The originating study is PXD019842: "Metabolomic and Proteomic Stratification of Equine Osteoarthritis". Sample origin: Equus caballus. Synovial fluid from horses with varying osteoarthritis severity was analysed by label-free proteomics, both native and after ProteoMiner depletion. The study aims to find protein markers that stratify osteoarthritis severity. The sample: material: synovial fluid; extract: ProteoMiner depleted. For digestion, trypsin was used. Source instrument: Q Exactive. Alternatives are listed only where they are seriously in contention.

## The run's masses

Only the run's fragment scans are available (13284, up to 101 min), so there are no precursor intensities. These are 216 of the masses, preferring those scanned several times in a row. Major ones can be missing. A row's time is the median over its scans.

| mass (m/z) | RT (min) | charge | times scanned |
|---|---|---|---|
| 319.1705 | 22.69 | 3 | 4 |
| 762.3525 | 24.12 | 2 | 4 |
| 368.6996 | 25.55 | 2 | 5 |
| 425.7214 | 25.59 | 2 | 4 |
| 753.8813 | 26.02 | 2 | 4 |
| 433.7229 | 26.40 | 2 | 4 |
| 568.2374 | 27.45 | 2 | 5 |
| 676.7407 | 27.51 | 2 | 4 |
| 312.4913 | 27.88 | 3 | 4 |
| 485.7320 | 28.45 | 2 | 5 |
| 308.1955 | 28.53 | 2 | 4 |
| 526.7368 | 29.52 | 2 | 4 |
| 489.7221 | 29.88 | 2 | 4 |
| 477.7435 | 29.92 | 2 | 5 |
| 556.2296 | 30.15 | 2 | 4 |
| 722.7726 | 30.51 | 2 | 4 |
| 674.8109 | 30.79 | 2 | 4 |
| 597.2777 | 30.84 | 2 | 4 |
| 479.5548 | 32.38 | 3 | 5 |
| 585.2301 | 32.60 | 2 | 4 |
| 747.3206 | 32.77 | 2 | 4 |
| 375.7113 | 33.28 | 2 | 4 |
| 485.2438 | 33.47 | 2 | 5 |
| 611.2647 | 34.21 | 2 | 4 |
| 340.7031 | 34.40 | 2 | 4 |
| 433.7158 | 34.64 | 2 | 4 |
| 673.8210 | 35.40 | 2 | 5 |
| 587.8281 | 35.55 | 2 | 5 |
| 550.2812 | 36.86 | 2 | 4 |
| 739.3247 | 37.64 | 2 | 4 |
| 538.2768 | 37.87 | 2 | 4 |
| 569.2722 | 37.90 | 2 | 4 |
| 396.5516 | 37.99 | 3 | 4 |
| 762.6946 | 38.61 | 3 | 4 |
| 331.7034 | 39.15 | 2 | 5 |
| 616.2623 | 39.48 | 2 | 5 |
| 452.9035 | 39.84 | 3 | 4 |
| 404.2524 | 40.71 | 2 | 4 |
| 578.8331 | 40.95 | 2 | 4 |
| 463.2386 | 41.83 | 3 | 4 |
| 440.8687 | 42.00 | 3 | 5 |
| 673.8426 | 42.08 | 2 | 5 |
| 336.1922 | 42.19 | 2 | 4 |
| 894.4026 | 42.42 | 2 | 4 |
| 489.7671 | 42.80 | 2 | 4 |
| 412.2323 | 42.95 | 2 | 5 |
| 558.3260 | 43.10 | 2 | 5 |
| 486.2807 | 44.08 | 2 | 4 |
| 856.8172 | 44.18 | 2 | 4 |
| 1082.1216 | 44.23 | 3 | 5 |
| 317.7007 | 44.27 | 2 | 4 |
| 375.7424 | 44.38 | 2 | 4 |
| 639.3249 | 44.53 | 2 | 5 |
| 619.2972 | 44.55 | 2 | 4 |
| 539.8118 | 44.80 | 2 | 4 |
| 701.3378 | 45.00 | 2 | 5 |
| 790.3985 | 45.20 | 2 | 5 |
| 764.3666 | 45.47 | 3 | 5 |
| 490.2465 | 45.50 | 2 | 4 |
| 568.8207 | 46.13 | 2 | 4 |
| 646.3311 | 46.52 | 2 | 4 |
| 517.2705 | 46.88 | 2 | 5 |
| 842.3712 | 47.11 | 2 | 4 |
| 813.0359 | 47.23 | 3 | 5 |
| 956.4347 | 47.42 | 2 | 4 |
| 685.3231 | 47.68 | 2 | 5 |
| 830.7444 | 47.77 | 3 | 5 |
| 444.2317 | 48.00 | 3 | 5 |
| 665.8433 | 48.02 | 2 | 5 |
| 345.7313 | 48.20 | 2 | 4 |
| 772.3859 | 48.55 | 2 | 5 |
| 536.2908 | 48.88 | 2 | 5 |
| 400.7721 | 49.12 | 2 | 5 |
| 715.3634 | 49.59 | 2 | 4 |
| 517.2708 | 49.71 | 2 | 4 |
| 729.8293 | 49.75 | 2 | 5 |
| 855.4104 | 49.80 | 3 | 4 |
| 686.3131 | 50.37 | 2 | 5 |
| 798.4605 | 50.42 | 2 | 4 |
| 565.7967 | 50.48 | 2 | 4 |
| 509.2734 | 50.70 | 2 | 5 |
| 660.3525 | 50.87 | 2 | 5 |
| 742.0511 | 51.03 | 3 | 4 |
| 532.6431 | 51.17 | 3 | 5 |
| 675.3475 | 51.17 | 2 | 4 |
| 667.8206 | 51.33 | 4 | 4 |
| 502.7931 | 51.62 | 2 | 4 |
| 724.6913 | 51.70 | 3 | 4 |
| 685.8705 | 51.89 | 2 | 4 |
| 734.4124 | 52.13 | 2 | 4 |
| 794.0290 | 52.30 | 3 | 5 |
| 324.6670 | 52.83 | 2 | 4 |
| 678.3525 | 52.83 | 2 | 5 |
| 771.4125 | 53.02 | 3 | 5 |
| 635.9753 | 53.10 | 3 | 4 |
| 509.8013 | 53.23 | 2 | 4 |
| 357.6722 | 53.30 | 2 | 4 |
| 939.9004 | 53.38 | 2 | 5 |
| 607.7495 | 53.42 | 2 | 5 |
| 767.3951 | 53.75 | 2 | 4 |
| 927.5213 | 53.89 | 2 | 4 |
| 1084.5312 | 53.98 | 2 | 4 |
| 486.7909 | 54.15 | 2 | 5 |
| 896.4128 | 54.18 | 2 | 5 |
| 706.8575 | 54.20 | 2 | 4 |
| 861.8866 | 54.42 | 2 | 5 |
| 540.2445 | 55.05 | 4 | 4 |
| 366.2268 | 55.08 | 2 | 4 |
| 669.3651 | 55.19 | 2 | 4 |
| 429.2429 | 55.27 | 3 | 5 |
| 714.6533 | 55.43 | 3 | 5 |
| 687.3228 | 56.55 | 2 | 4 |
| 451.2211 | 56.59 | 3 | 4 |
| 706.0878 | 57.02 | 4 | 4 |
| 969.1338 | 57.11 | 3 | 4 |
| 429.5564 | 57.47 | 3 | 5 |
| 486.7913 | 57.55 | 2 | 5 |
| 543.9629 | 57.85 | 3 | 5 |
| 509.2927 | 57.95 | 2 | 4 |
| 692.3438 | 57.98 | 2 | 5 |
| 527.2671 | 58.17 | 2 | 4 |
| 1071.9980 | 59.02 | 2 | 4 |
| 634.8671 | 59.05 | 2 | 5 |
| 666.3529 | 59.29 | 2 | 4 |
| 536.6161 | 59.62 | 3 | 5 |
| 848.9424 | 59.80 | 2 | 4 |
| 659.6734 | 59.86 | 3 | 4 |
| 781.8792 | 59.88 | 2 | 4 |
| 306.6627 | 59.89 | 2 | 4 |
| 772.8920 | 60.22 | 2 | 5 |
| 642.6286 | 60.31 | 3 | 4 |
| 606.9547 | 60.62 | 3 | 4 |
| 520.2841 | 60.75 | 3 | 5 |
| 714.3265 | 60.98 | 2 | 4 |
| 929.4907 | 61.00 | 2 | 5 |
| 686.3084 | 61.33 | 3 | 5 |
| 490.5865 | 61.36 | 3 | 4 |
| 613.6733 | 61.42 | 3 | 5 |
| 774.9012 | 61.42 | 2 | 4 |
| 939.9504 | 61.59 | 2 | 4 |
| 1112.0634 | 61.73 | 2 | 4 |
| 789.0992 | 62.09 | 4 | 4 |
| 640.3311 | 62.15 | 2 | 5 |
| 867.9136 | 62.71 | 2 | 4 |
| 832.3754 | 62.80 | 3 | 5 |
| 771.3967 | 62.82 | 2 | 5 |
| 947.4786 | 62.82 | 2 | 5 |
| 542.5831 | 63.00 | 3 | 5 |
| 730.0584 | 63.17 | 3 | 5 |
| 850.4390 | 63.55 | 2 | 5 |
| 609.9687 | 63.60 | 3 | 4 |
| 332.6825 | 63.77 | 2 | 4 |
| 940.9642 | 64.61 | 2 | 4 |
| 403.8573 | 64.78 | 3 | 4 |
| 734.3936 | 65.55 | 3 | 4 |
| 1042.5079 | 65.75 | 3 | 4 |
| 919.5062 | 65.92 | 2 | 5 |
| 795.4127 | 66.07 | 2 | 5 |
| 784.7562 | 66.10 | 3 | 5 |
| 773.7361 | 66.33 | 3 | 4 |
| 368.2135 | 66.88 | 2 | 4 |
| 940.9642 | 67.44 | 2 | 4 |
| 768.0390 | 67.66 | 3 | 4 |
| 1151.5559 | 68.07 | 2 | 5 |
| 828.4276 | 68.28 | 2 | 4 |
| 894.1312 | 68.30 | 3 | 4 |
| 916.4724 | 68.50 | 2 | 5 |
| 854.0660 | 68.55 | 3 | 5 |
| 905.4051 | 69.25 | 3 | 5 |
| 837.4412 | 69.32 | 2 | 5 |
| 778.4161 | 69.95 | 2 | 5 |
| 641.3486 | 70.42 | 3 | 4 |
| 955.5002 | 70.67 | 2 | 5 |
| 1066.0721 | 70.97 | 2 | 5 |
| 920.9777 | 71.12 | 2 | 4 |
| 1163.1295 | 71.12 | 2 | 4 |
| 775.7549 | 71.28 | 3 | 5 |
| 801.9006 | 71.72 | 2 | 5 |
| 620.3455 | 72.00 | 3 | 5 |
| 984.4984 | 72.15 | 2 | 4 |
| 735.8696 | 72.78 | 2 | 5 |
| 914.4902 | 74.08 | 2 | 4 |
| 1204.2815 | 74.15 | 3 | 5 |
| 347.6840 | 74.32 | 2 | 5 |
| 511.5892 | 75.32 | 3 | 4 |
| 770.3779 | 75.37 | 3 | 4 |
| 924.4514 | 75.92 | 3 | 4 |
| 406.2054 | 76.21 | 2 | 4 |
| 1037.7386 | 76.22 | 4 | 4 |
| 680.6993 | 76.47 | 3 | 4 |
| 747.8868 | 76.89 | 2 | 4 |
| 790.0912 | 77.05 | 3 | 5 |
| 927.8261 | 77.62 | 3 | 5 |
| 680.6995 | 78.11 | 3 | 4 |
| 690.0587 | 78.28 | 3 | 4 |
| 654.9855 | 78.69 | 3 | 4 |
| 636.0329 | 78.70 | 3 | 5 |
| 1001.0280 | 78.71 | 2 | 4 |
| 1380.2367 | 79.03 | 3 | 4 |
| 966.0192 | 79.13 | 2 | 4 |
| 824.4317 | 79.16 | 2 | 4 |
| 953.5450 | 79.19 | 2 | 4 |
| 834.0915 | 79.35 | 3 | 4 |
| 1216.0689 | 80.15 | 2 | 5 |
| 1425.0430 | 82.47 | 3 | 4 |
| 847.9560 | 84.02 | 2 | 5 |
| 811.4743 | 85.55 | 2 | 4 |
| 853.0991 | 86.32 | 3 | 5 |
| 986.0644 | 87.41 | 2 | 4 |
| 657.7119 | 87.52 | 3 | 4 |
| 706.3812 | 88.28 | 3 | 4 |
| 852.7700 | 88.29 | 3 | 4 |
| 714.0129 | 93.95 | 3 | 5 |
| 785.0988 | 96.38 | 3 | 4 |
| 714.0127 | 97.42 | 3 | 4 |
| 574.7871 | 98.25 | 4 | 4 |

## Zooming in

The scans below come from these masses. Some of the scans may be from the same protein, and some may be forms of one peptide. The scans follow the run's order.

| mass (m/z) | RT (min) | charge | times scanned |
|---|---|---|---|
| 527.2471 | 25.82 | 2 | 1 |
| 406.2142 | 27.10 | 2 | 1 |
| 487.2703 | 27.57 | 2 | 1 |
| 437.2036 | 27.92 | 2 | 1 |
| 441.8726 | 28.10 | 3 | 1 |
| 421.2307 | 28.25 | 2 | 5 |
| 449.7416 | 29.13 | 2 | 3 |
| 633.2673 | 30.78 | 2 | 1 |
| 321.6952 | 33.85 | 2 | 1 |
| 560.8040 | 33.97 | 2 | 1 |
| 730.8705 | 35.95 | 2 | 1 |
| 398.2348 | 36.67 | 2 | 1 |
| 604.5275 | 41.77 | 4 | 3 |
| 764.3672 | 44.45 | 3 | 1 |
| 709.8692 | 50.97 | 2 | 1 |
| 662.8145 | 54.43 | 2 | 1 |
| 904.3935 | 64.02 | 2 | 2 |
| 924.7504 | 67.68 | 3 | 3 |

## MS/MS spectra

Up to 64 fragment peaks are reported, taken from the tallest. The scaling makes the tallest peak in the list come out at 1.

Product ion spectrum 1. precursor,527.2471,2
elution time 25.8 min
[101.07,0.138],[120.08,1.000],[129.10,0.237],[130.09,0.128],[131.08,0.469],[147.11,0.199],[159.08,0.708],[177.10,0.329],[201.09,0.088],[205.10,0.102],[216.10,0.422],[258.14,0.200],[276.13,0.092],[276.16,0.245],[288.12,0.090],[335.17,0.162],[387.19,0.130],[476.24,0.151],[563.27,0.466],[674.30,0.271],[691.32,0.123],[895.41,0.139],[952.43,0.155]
Peptide call: TGGFQSAEEK
Confidence: 99%
Annotation: 120.08: Imm-F, 159.08: b2, 131.08: a2, 563.27: y5, 216.10: b3, 177.10: GF-28 internal, 674.30: y6-17, 276.16: y2, 129.10: y1-18, 258.14: y2-18, 147.11: y1, 952.43: y9, 476.24: y4, 895.41: y8, 101.07: Imm-Q, 387.19: y3-18, 130.09: y1-17, 691.32: y6, 205.10: GF internal, 276.13: FQ internal, 288.12: SAE internal, 201.09: AE internal

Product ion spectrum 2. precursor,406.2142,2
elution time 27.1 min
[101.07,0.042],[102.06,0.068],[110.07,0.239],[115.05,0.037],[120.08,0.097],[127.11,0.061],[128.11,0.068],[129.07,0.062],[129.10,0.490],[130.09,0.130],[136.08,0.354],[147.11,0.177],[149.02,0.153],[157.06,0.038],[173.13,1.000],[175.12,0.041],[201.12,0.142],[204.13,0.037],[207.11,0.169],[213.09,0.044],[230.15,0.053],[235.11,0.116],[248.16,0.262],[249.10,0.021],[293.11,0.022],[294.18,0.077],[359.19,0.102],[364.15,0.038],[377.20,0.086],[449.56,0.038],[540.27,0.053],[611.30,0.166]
Peptide call: SLAYETK
Confidence: 99%
Annotation: 173.13: a2, 129.10: y1-18, 136.08: Imm-Y, 248.16: y2, 147.11: y1, 207.11: AY-28 internal, 611.30: y5, 201.12: b2, 130.09: y1-17, 235.11: AY internal, 359.19: y3-18, 377.20: y3, 102.06: Imm-E, 230.15: y2-18, 540.27: y4, 364.15: AYE internal, 293.11: YE internal

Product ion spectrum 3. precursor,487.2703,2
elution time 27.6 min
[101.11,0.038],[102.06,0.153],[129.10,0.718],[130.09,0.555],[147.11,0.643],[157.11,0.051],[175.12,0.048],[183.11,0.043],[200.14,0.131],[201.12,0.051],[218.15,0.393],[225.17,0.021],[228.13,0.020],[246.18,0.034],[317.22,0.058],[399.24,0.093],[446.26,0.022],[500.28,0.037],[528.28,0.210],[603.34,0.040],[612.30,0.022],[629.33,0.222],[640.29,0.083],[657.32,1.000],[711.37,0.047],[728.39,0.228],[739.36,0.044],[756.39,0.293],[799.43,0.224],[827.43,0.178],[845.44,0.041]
Peptide call: KEAAQEAVK
Confidence: 85%
Runners-up: KAEAQEAVK (10%)
Annotation under the best match: 657.32: b6, 129.10: y1-18, 147.11: y1, 130.09: y1-17, 799.43: a8, 629.33: a6, 528.28: b5, 827.43: b8, 102.06: Imm-E, 640.29: b6-17, 317.22: y3, 845.44: y8, 101.11: a1, 500.28: a5, 246.18: y2, 446.26: y4

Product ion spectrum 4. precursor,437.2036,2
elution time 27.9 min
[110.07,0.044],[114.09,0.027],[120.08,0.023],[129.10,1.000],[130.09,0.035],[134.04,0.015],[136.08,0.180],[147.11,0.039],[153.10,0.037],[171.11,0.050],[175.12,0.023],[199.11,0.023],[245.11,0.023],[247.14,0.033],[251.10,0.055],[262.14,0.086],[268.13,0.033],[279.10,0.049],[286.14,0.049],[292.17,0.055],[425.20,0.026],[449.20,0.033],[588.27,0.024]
Peptide call: LGDYDYK
Confidence: 95%
Annotation: 129.10: y1-18, 136.08: Imm-Y, 292.17: y2-18, 171.11: b2, 286.14: b3, 147.11: y1, 153.10: b2-18, 130.09: y1-17, 449.20: b4, 268.13: b3-18, 425.20: y3, 588.27: y4

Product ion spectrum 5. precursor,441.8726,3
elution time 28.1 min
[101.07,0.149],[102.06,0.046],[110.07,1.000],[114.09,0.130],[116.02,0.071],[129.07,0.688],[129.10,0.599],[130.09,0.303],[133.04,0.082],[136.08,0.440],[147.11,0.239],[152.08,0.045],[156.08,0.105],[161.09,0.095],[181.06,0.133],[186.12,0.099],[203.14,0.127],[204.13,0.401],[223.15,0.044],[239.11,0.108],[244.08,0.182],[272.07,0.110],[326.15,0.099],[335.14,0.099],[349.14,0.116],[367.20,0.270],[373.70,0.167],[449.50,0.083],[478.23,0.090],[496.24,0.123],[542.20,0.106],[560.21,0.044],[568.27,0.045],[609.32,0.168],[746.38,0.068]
Peptide call: QC[Carbamidomethyl]TSTHLEYGK
Confidence: 99%
Annotation: 110.07: Imm-H, 129.10: y1-18, 136.08: Imm-Y, 204.13: y2, 130.09: y1-17, 367.20: y3, 147.11: y1, 609.32: y5, 373.70: y6^2, 101.07: a1, 496.24: y4, 349.14: b6-18^2, 272.07: b2-17, 239.11: TH internal, 186.12: y2-18, 326.15: STH internal, 478.23: y4-18, 133.04: Imm-C(cam), 746.38: y6, 102.06: Imm-E, 560.21: b5-18

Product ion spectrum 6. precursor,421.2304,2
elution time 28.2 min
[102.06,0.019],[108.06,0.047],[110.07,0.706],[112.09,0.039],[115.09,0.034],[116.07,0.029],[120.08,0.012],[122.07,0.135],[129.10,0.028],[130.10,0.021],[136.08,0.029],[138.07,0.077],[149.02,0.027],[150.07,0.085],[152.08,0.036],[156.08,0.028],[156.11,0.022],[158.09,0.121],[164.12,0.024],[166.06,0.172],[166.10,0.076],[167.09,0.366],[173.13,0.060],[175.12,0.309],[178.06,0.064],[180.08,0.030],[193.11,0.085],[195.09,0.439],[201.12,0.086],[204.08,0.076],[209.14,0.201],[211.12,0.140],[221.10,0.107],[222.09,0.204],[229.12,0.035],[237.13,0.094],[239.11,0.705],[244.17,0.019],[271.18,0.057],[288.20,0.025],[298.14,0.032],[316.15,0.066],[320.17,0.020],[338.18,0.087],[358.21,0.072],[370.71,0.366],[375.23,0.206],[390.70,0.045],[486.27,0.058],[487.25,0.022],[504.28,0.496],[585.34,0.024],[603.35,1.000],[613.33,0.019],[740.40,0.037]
Peptide call: THVESLR
Confidence: 99%
Annotation: 603.35: y5, 110.07: Imm-H, 239.11: b2, 504.28: y4, 370.71: y6^2, 175.12: y1, 375.23: y3, 209.14: HV-28 internal, 211.12: a2, 158.09: y1-17, 221.10: b2-18, 237.13: HV internal, 338.18: b3, 201.12: SL internal, 358.21: y3-17, 316.15: VES internal, 173.13: SL-28 internal, 486.27: y4-18, 271.18: y2-17, 112.09: Imm-R-17, 740.40: y6, 229.12: VE internal, 298.14: VES-18 internal, 288.20: y2, 585.34: y5-18, 487.25: y4-17, 320.17: b3-18, 102.06: Imm-E

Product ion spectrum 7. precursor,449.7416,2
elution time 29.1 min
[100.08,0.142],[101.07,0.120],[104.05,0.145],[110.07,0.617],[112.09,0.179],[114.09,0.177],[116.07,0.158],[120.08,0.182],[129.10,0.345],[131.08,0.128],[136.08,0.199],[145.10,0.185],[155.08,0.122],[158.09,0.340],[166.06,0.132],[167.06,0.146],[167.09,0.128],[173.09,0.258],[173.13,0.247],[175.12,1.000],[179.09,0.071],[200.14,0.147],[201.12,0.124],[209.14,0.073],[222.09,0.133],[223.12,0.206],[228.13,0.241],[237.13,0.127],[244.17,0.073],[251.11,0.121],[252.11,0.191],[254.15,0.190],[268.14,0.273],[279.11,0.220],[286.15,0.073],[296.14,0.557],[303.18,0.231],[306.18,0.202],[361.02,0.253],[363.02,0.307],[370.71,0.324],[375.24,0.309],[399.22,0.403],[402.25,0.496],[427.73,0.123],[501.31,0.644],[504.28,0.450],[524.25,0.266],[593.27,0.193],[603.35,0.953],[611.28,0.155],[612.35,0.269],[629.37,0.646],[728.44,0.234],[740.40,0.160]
Relative to scan 6, this peptide measures about 57.02 Da heavier. Recurring here: scan 6's y1, y3, y4, y5, y6 and y6^2. Moved by the same mass: scan 6's b2 to 296.14.
Peptide call: [Carbamidomethyl]-THVESLR
Confidence: 50%
Runners-up: TH[Carbamidomethyl]VESLR (30%)
Annotation under the best match: 175.12: y1, 603.35: y5, 110.07: Imm-H, 296.14: b2, 504.28: y4, 158.09: y1-17, 370.71: y6^2, 375.24: y3, 268.14: a2, 524.25: b4, 593.27: b5-18, 112.09: Imm-R-17, 740.40: y6, 611.28: b5, 131.08: a1

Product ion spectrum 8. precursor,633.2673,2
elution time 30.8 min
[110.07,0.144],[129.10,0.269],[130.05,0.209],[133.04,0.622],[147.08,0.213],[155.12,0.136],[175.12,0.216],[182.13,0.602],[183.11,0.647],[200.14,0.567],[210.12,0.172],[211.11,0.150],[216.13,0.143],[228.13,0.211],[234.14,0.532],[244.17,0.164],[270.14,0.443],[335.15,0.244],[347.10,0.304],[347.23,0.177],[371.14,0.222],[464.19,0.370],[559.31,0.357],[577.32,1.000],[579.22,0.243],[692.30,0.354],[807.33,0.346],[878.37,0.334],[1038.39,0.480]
Peptide call: QVC[Carbamidomethyl]ADIDEC[Carbamidomethyl]R
Confidence: 99%
Annotation: 133.04: Imm-C(cam), 200.14: a2, 1038.39: y8, 464.19: y3, 692.30: y5, 807.33: y6, 878.37: y7, 347.10: C[Carbamidomethyl]AD internal, 335.15: y2, 579.22: y4, 371.14: b3-17, 175.12: y1, 228.13: b2, 210.12: b2-18, 211.11: b2-17

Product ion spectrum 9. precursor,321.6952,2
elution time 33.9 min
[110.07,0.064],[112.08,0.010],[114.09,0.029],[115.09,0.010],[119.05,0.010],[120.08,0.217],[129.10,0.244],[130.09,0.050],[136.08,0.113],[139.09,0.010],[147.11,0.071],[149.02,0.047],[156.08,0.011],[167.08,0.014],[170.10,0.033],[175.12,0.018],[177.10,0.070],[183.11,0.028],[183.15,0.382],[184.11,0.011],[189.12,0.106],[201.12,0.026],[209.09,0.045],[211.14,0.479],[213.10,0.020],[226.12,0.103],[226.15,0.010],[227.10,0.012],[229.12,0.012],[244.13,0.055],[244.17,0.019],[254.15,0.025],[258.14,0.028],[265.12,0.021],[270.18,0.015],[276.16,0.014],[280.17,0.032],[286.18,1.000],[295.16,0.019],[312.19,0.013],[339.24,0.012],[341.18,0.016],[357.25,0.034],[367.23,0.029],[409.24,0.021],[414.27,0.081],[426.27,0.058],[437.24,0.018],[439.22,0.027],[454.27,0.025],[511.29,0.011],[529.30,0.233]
Peptide call: no confident match

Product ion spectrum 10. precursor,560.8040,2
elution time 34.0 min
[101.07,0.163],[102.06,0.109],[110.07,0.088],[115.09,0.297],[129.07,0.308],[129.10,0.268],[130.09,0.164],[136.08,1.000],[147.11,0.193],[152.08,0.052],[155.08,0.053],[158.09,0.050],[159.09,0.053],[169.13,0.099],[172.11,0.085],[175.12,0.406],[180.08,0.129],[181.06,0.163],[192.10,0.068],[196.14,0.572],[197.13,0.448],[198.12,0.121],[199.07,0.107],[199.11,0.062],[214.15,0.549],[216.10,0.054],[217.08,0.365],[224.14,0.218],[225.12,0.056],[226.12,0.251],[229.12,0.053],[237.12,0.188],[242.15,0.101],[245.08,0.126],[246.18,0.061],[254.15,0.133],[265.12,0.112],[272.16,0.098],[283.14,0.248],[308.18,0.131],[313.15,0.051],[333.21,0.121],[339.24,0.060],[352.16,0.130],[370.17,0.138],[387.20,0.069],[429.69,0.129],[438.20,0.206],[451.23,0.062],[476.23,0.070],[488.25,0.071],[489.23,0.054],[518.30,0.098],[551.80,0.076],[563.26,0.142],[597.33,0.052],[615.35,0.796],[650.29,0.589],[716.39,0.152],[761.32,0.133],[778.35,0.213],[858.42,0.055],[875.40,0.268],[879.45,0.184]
Peptide call: QIYTPGQSVK
Confidence: 99%
Annotation: 136.08: Imm-Y, 615.35: y6, 214.15: a2, 129.10: y1-18, 283.14: PGQ internal, 224.14: b2-18, 147.11: y1, 879.45: y8, 130.09: y1-17, 101.07: a1, 716.39: y7, 370.17: PGQS internal, 308.18: y6^2, 333.21: y3, 242.15: b2, 518.30: y5, 551.80: precursor-18^2, 488.25: b4-18, 387.20: b3-18, 246.18: y2, 225.12: b2-17, 489.23: b4-17, 597.33: y6-18

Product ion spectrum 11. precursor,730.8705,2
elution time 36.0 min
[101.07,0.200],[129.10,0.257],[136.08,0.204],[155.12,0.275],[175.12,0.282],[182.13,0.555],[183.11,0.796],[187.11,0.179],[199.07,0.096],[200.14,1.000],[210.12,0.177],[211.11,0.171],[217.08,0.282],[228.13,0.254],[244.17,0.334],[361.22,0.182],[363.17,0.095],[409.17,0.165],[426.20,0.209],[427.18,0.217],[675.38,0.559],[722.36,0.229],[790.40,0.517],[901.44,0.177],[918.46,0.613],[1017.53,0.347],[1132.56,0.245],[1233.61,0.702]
Peptide call: QVTDVQDNSISVR
Confidence: 99%
Annotation: 200.14: a2, 1233.61: y11, 918.46: y8, 675.38: y6, 790.40: y7, 1017.53: y9, 217.08: TD internal, 175.12: y1, 228.13: b2, 1132.56: y10, 722.36: precursor-17^2, 427.18: b4-17, 426.20: b4-18, 101.07: a1, 361.22: y3, 187.11: SV internal, 901.44: y8-17, 210.12: b2-18, 211.11: b2-17, 199.07: TD-18 internal

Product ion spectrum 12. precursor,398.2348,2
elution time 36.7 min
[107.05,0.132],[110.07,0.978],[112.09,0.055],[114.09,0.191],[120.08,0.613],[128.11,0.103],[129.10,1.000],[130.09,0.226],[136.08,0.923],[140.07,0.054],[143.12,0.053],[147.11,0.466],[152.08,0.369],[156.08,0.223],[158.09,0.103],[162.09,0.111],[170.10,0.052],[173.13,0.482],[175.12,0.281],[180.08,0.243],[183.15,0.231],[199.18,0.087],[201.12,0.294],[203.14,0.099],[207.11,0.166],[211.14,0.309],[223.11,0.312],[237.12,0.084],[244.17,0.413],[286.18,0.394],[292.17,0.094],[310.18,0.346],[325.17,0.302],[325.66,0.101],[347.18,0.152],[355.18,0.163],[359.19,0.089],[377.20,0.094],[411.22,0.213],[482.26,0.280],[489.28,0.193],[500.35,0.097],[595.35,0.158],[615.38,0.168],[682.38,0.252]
Peptide call: LSIATYK
Confidence: 99%
Annotation: 129.10: y1-18, 136.08: Imm-Y, 173.13: a2, 147.11: y1, 286.18: IAT internal, 310.18: y2, 201.12: b2, 482.26: y4, 682.38: y6, 130.09: y1-17, 411.22: y3, 595.35: y5, 292.17: y2-18

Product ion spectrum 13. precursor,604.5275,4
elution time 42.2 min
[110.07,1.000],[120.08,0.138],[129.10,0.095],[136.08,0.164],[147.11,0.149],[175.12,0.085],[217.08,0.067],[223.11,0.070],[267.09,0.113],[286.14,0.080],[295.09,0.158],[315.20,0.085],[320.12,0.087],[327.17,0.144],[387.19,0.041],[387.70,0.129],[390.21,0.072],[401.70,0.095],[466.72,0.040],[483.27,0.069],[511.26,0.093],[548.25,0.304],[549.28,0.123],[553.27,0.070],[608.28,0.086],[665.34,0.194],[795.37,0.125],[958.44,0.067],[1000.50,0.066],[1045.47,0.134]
Peptide call: RPGAEPGHEGSTGHSYNQYSQR
Confidence: 90%
Annotation: 110.07: Imm-H, 665.34: b7, 136.08: Imm-Y, 1045.47: y8, 795.37: y6, 401.70: b8^2, 511.26: b5, 608.28: b13-18^2, 175.12: y1, 390.21: y3, 553.27: y4, 483.27: a5, 958.44: y7

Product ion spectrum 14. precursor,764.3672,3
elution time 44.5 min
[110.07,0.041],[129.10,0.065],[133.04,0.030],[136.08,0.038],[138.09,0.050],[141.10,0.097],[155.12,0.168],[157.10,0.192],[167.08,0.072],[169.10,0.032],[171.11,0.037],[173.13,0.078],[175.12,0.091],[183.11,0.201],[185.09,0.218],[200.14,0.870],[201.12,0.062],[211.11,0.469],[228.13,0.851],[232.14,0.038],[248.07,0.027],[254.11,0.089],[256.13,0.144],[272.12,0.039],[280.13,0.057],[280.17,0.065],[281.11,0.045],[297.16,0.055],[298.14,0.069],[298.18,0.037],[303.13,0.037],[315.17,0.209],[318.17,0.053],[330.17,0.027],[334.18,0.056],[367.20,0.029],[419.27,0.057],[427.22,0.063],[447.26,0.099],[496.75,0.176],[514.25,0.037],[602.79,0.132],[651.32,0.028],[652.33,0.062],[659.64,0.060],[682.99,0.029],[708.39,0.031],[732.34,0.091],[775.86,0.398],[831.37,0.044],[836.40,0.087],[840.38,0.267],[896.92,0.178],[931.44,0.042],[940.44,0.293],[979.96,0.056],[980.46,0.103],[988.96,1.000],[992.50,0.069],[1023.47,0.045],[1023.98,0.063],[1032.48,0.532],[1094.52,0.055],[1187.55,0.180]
Peptide call: NLSPSLESC[Carbamidomethyl]VPDRGQQYQGR
Confidence: 99%
Annotation: 988.96: y17^2, 200.14: a2, 228.13: b2, 1032.48: y18^2, 211.11: b2-17, 775.86: y13^2, 940.44: y16^2, 840.38: y14^2, 185.09: SP internal, 315.17: b3, 183.11: LS-18 internal, 157.10: SP-28 internal, 1187.55: y10-17, 896.92: y15^2, 496.75: y8^2, 602.79: y10^2, 980.46: y17-17^2, 732.34: y12^2, 175.12: y1, 254.11: SPS-18 internal, 836.40: y7, 173.13: LS-28 internal, 167.08: SP-18 internal, 992.50: y8, 298.14: b3-17, 280.17: LSP-18 internal, 427.22: PSLE internal, 1023.98: y18-17^2, 652.33: y11^2, 201.12: LS internal, 659.64: y17^3, 979.96: y17-18^2, 297.16: b3-18, 1023.47: y18-18^2, 831.37: y14-18^2, 931.44: y16-18^2, 272.12: SPS internal, 232.14: y2, 136.08: Imm-Y, 514.25: PSLES internal, 298.18: LSP internal, 133.04: Imm-C(cam), 651.32: y5, 330.17: SLE internal, 248.07: SC[Carbamidomethyl] internal

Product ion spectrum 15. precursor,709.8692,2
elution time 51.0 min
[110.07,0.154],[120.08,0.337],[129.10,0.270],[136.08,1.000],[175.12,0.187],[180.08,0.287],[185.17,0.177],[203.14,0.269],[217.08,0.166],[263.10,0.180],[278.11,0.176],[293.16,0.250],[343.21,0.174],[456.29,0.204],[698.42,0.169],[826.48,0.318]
Peptide call: ESYNVQLELPAR
Confidence: 99%
Annotation: 136.08: Imm-Y, 826.48: y7, 456.29: y4, 175.12: y1, 278.11: YN internal, 343.21: y3, 698.42: y6, 217.08: b2

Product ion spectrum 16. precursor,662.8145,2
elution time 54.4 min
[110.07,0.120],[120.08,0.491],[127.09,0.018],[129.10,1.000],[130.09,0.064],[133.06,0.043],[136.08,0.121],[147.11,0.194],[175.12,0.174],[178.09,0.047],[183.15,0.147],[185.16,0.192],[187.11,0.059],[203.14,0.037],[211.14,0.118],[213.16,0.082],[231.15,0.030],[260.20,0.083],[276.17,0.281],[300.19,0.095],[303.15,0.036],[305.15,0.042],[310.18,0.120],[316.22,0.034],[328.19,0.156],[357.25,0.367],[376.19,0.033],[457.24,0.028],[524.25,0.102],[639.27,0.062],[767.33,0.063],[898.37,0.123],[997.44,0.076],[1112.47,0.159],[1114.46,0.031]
Peptide call: VLDVMQDSFDR
Confidence: 99%
Annotation: 120.08: Imm-F, 185.16: a2, 175.12: y1, 1112.47: y9, 328.19: b3, 898.37: y7, 310.18: b3-18, 524.25: y4, 300.19: a3, 213.16: b2, 997.44: y8, 767.33: y6, 639.27: y5

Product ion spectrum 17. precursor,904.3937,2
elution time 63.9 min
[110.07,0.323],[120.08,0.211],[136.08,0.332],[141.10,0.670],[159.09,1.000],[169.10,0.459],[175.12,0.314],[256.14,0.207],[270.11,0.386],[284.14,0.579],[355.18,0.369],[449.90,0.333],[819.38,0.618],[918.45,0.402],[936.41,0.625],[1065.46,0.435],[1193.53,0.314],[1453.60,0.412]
Peptide call: APWMEQEGPEYWER
Confidence: 90%
Annotation: 159.09: Imm-W, 141.10: a2, 936.41: y7, 284.14: PW internal, 169.10: b2, 1065.46: y8, 1453.60: y11, 355.18: b3, 136.08: Imm-Y, 175.12: y1, 1193.53: y9, 256.14: PW-28 internal

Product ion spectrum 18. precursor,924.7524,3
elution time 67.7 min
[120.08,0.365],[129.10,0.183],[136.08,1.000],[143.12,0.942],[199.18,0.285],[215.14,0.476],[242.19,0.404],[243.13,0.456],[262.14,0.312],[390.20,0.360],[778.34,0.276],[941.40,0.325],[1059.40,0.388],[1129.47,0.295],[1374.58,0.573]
Peptide call: IEFSC[Carbamidomethyl]SDGYILIGSTTSYC[Carbamidomethyl]DIQDK
Confidence: 90%
Annotation: 136.08: Imm-Y, 1374.58: y12, 215.14: a2, 243.13: b2, 1059.40: b9, 120.08: Imm-F, 390.20: b3, 941.40: y7, 262.14: y2, 1129.47: y9, 778.34: y6, 129.10: y1-18

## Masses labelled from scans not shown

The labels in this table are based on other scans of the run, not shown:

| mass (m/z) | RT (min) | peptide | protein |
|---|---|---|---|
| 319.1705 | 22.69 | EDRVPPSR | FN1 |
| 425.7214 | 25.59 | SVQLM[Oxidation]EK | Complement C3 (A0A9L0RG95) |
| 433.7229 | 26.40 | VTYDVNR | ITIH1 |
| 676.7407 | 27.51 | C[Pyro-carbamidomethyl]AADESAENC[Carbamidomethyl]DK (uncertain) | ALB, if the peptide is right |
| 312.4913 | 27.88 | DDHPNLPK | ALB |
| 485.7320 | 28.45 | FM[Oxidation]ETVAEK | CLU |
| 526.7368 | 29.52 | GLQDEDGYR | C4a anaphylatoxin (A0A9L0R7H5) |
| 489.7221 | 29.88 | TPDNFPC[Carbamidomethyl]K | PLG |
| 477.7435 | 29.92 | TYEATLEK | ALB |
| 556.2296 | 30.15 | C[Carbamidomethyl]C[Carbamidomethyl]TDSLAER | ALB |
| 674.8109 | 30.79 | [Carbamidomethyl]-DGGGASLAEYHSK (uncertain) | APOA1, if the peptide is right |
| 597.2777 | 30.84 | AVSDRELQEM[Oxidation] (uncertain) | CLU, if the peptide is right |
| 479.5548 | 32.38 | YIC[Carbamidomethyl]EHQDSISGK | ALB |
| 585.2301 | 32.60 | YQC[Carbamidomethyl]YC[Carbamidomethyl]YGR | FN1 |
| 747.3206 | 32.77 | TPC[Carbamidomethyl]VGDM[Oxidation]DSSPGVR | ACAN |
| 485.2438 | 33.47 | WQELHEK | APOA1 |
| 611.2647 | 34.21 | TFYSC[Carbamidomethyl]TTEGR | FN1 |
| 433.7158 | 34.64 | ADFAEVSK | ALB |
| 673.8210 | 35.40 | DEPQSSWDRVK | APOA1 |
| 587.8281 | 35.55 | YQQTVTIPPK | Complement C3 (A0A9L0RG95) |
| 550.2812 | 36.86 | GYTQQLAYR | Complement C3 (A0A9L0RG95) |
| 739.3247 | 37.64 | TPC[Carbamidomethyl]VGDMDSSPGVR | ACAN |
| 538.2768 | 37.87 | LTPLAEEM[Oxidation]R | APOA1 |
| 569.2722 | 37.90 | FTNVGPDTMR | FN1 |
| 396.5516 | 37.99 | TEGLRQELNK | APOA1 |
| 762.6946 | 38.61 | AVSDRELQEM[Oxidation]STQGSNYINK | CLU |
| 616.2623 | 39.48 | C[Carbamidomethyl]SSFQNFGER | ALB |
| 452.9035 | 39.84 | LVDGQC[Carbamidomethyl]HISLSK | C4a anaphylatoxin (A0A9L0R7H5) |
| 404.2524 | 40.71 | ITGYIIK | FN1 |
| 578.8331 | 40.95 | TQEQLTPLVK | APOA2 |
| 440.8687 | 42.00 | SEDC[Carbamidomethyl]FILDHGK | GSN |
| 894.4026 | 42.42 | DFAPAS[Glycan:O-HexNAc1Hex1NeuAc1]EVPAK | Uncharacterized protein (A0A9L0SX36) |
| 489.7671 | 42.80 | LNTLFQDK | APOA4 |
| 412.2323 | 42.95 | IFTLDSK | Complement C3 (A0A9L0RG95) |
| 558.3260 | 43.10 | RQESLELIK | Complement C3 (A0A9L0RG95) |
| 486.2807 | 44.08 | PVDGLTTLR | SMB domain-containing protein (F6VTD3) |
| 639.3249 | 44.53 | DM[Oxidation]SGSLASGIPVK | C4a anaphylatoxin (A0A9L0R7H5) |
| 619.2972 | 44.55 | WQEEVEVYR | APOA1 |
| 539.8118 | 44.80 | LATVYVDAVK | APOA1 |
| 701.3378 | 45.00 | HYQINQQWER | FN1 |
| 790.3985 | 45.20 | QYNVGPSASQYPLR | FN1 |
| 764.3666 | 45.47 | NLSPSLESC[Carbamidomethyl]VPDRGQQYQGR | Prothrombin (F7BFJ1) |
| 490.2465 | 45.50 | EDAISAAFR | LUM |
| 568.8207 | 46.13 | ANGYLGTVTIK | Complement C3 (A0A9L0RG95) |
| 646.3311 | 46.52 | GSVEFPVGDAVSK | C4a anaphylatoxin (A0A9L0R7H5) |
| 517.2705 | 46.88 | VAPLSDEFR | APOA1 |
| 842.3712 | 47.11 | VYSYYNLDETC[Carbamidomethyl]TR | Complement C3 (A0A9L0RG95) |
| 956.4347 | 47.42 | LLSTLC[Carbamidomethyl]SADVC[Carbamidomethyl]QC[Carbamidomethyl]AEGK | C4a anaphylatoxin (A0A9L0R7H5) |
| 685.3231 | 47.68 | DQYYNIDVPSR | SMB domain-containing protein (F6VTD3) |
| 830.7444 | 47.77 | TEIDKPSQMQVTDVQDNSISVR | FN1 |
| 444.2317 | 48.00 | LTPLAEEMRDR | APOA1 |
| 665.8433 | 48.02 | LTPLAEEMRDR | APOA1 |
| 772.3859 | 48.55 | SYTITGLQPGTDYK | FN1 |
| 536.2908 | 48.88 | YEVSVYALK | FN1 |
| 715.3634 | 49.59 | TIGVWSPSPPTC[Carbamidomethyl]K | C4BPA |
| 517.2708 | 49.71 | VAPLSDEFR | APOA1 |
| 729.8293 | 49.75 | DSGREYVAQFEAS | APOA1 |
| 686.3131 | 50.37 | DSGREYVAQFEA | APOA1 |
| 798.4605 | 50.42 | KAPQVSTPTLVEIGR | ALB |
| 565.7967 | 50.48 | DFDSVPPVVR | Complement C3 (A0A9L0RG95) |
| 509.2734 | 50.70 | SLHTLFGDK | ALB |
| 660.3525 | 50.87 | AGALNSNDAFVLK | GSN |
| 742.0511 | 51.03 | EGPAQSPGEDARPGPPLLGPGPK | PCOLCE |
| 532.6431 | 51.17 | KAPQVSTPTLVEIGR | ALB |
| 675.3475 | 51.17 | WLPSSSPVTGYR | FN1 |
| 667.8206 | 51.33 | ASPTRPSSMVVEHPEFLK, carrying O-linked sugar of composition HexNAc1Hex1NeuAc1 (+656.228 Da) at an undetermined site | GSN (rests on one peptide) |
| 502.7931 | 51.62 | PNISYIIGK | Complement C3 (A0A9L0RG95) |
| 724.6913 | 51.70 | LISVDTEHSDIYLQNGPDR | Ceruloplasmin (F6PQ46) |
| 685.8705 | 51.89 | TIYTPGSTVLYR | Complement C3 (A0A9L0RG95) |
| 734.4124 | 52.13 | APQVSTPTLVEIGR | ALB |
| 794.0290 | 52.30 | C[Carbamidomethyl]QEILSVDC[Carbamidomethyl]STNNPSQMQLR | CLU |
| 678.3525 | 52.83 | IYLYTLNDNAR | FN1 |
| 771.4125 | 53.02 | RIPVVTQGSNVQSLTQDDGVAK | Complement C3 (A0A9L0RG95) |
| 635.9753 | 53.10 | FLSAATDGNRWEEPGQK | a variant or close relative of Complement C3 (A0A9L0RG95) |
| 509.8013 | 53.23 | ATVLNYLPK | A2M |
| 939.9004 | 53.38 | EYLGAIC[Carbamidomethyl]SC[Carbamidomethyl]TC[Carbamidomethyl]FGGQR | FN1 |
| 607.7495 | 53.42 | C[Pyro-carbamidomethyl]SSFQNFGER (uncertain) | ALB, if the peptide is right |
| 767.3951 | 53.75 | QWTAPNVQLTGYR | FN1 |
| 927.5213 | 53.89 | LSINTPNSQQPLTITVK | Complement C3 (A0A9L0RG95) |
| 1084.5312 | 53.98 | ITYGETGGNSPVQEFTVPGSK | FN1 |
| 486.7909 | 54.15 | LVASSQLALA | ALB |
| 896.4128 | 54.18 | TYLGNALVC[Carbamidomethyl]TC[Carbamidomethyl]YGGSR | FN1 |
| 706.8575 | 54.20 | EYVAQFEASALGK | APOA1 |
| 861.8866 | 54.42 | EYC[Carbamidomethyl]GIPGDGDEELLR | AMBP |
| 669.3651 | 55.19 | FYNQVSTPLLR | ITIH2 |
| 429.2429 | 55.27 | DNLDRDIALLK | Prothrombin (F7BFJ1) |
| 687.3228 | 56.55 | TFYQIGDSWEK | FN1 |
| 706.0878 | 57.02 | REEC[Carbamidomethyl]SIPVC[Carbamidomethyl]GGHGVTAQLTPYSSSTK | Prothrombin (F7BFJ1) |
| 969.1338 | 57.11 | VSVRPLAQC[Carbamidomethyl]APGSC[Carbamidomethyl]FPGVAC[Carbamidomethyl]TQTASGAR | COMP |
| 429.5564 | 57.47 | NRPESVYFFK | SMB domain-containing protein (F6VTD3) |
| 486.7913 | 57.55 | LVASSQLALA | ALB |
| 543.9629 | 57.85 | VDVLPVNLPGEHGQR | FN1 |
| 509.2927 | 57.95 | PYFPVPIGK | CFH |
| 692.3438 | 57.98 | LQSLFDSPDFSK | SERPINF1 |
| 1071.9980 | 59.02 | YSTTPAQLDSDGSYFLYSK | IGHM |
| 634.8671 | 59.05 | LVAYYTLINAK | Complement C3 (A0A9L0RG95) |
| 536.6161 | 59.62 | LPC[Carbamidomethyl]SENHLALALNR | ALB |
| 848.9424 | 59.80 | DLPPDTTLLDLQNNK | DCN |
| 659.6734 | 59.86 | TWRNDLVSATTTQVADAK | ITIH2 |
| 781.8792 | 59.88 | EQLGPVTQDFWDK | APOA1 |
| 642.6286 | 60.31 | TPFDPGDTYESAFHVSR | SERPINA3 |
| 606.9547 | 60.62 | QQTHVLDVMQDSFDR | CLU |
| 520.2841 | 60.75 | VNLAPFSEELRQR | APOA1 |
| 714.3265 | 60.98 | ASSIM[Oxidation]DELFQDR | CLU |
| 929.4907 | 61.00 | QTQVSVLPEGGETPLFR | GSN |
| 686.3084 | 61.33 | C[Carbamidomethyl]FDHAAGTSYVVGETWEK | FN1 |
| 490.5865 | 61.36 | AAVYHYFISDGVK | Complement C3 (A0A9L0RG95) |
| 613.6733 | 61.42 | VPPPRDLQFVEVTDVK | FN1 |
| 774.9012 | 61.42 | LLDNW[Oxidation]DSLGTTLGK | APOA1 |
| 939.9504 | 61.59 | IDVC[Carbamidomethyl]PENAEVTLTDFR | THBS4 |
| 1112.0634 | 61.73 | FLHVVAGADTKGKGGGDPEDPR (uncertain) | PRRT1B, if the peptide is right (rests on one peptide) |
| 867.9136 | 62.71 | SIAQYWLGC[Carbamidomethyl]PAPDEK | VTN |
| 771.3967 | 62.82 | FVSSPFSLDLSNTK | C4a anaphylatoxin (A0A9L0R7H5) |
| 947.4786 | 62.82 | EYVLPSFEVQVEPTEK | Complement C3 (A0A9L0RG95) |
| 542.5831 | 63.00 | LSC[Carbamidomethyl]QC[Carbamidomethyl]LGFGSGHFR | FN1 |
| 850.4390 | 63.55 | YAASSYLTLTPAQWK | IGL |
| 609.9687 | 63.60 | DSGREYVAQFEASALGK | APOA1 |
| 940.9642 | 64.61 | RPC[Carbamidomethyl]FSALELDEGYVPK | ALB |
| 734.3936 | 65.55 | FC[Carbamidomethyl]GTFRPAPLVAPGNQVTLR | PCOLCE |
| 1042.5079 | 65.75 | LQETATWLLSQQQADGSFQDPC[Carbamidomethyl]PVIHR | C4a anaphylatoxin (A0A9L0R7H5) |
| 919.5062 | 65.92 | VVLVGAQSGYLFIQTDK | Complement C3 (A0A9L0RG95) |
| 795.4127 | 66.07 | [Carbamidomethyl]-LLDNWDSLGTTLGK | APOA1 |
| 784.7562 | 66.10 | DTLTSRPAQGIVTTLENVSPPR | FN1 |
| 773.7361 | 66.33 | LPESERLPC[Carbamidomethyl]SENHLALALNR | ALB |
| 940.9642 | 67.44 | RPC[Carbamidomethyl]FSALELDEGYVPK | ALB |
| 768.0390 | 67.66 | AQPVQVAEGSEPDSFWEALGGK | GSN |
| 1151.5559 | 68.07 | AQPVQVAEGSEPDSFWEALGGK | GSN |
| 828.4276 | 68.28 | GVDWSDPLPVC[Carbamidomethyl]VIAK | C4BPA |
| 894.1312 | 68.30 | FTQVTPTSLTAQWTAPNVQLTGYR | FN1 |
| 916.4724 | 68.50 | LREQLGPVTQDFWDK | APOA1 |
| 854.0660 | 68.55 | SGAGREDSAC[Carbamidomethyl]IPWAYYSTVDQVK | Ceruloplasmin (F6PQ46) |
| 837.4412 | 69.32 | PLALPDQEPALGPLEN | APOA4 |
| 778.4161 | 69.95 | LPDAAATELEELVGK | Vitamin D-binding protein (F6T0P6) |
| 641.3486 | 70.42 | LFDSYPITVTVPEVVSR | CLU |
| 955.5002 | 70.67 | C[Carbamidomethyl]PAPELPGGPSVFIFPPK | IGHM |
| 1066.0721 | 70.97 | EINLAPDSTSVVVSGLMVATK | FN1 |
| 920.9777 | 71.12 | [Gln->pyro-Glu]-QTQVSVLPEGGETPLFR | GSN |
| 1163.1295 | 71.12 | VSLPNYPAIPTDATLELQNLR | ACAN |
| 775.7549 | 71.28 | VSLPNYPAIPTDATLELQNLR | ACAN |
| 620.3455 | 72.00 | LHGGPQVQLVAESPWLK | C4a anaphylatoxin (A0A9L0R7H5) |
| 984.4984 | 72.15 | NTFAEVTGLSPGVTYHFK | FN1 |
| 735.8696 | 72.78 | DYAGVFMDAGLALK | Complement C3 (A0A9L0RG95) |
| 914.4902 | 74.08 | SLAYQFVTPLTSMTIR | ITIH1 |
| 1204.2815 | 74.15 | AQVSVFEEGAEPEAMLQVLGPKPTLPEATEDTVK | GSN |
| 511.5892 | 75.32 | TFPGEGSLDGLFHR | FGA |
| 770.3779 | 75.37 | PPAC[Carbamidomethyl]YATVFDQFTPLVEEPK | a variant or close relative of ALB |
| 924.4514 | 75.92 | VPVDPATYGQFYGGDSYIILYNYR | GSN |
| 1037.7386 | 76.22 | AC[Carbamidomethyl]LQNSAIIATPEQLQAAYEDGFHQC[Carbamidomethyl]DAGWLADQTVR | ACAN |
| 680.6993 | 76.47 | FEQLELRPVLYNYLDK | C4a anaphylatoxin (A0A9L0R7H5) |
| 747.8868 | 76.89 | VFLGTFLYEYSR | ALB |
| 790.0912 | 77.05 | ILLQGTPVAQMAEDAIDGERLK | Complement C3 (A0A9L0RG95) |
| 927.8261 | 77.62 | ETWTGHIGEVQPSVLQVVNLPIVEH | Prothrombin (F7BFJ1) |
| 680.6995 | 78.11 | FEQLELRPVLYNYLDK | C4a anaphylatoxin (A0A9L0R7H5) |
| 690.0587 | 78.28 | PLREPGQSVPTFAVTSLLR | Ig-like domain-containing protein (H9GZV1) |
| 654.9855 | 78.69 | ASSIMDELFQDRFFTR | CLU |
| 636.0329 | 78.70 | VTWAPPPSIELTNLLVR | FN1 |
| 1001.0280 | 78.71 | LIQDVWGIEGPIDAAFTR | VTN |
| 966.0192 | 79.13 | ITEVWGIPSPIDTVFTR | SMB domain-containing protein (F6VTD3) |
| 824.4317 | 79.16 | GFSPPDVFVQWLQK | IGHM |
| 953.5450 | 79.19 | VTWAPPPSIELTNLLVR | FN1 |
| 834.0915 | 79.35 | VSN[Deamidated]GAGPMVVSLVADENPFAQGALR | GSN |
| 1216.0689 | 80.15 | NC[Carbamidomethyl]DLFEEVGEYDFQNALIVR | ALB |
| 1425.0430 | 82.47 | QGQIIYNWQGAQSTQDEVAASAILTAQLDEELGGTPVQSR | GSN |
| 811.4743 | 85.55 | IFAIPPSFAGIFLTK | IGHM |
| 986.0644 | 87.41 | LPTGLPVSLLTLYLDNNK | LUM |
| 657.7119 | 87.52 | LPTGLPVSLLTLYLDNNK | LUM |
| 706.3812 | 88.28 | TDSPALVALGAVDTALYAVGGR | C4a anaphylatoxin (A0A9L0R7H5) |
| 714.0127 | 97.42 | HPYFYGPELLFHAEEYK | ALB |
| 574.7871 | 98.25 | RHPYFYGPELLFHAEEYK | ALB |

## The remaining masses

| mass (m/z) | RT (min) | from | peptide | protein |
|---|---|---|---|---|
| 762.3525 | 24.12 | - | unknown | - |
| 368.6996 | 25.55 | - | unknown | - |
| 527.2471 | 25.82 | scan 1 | TGGFQSAEEK | a variant or close relative of Complement C3 (A0A9L0RG95) |
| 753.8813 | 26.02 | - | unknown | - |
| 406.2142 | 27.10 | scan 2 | SLAYETK | C9 |
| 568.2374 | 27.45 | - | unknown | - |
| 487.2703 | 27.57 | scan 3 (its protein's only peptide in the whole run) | KEAAQEAVK | SYNCRIP (rests on one peptide) |
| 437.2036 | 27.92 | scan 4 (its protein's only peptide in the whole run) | LGDYDYK | PPM1B (rests on one peptide) |
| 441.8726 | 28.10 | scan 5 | QC[Carbamidomethyl]TSTHLEYGK | CFH |
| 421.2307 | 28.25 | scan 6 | THVESLR | APOA1 |
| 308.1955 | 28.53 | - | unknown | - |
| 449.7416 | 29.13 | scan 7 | [Carbamidomethyl]-THVESLR (uncertain) | APOA1, if the peptide is right |
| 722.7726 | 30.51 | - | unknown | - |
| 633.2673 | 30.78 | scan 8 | QVC[Carbamidomethyl]ADIDEC[Carbamidomethyl]R | THBS4 |
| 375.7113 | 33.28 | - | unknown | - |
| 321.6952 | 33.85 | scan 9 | unknown | - |
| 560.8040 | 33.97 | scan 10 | QIYTPGQSVK | A2M |
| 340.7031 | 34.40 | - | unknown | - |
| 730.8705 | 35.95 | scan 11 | QVTDVQDNSISVR | FN1 |
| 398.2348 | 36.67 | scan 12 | LSIATYK | SMB domain-containing protein (F6VTD3) |
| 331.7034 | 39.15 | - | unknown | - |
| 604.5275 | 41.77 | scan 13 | RPGAEPGHEGSTGHSYNQYSQR | FN1 |
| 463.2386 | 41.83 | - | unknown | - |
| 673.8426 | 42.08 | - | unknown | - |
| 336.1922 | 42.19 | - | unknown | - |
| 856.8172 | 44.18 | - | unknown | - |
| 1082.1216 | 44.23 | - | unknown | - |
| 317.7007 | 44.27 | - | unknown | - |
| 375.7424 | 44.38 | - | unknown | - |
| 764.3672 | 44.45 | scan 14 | NLSPSLESC[Carbamidomethyl]VPDRGQQYQGR | Prothrombin (F7BFJ1) |
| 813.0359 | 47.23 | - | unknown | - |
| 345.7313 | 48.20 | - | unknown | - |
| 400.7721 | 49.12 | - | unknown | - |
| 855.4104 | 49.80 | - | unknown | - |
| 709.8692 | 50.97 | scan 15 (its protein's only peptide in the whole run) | ESYNVQLELPAR | NID2 (rests on one peptide) |
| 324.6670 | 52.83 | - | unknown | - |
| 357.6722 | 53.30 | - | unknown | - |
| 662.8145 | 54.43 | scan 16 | VLDVMQDSFDR | CLU |
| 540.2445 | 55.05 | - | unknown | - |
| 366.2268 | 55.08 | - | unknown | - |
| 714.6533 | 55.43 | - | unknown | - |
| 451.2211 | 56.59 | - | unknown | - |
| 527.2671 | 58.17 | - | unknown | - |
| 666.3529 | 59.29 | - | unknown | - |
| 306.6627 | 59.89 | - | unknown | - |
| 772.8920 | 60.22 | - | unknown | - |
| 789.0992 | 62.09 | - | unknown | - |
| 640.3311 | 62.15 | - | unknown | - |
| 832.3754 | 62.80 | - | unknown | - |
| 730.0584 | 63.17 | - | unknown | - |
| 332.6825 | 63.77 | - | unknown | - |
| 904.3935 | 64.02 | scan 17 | APWMEQEGPEYWER | Ig-like domain-containing protein (A0A3Q2HJE2) |
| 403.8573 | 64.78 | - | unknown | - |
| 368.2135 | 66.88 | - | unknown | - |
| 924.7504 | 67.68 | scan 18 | IEFSC[Carbamidomethyl]SDGYILIGSTTSYC[Carbamidomethyl]DIQDK | C4BPA |
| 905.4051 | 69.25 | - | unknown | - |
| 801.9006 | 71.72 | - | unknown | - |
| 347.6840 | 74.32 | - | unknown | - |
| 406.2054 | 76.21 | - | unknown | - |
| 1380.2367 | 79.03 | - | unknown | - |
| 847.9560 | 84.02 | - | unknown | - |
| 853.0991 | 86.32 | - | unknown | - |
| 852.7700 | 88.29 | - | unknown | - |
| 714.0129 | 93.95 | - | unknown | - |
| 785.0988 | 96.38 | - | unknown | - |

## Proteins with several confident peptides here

- Scans 11 and 13: 2 peptides of Fibronectin (FN1, Q28377). These scans cover residues 1640-1652 and 2426-2447 of its 2477 residues.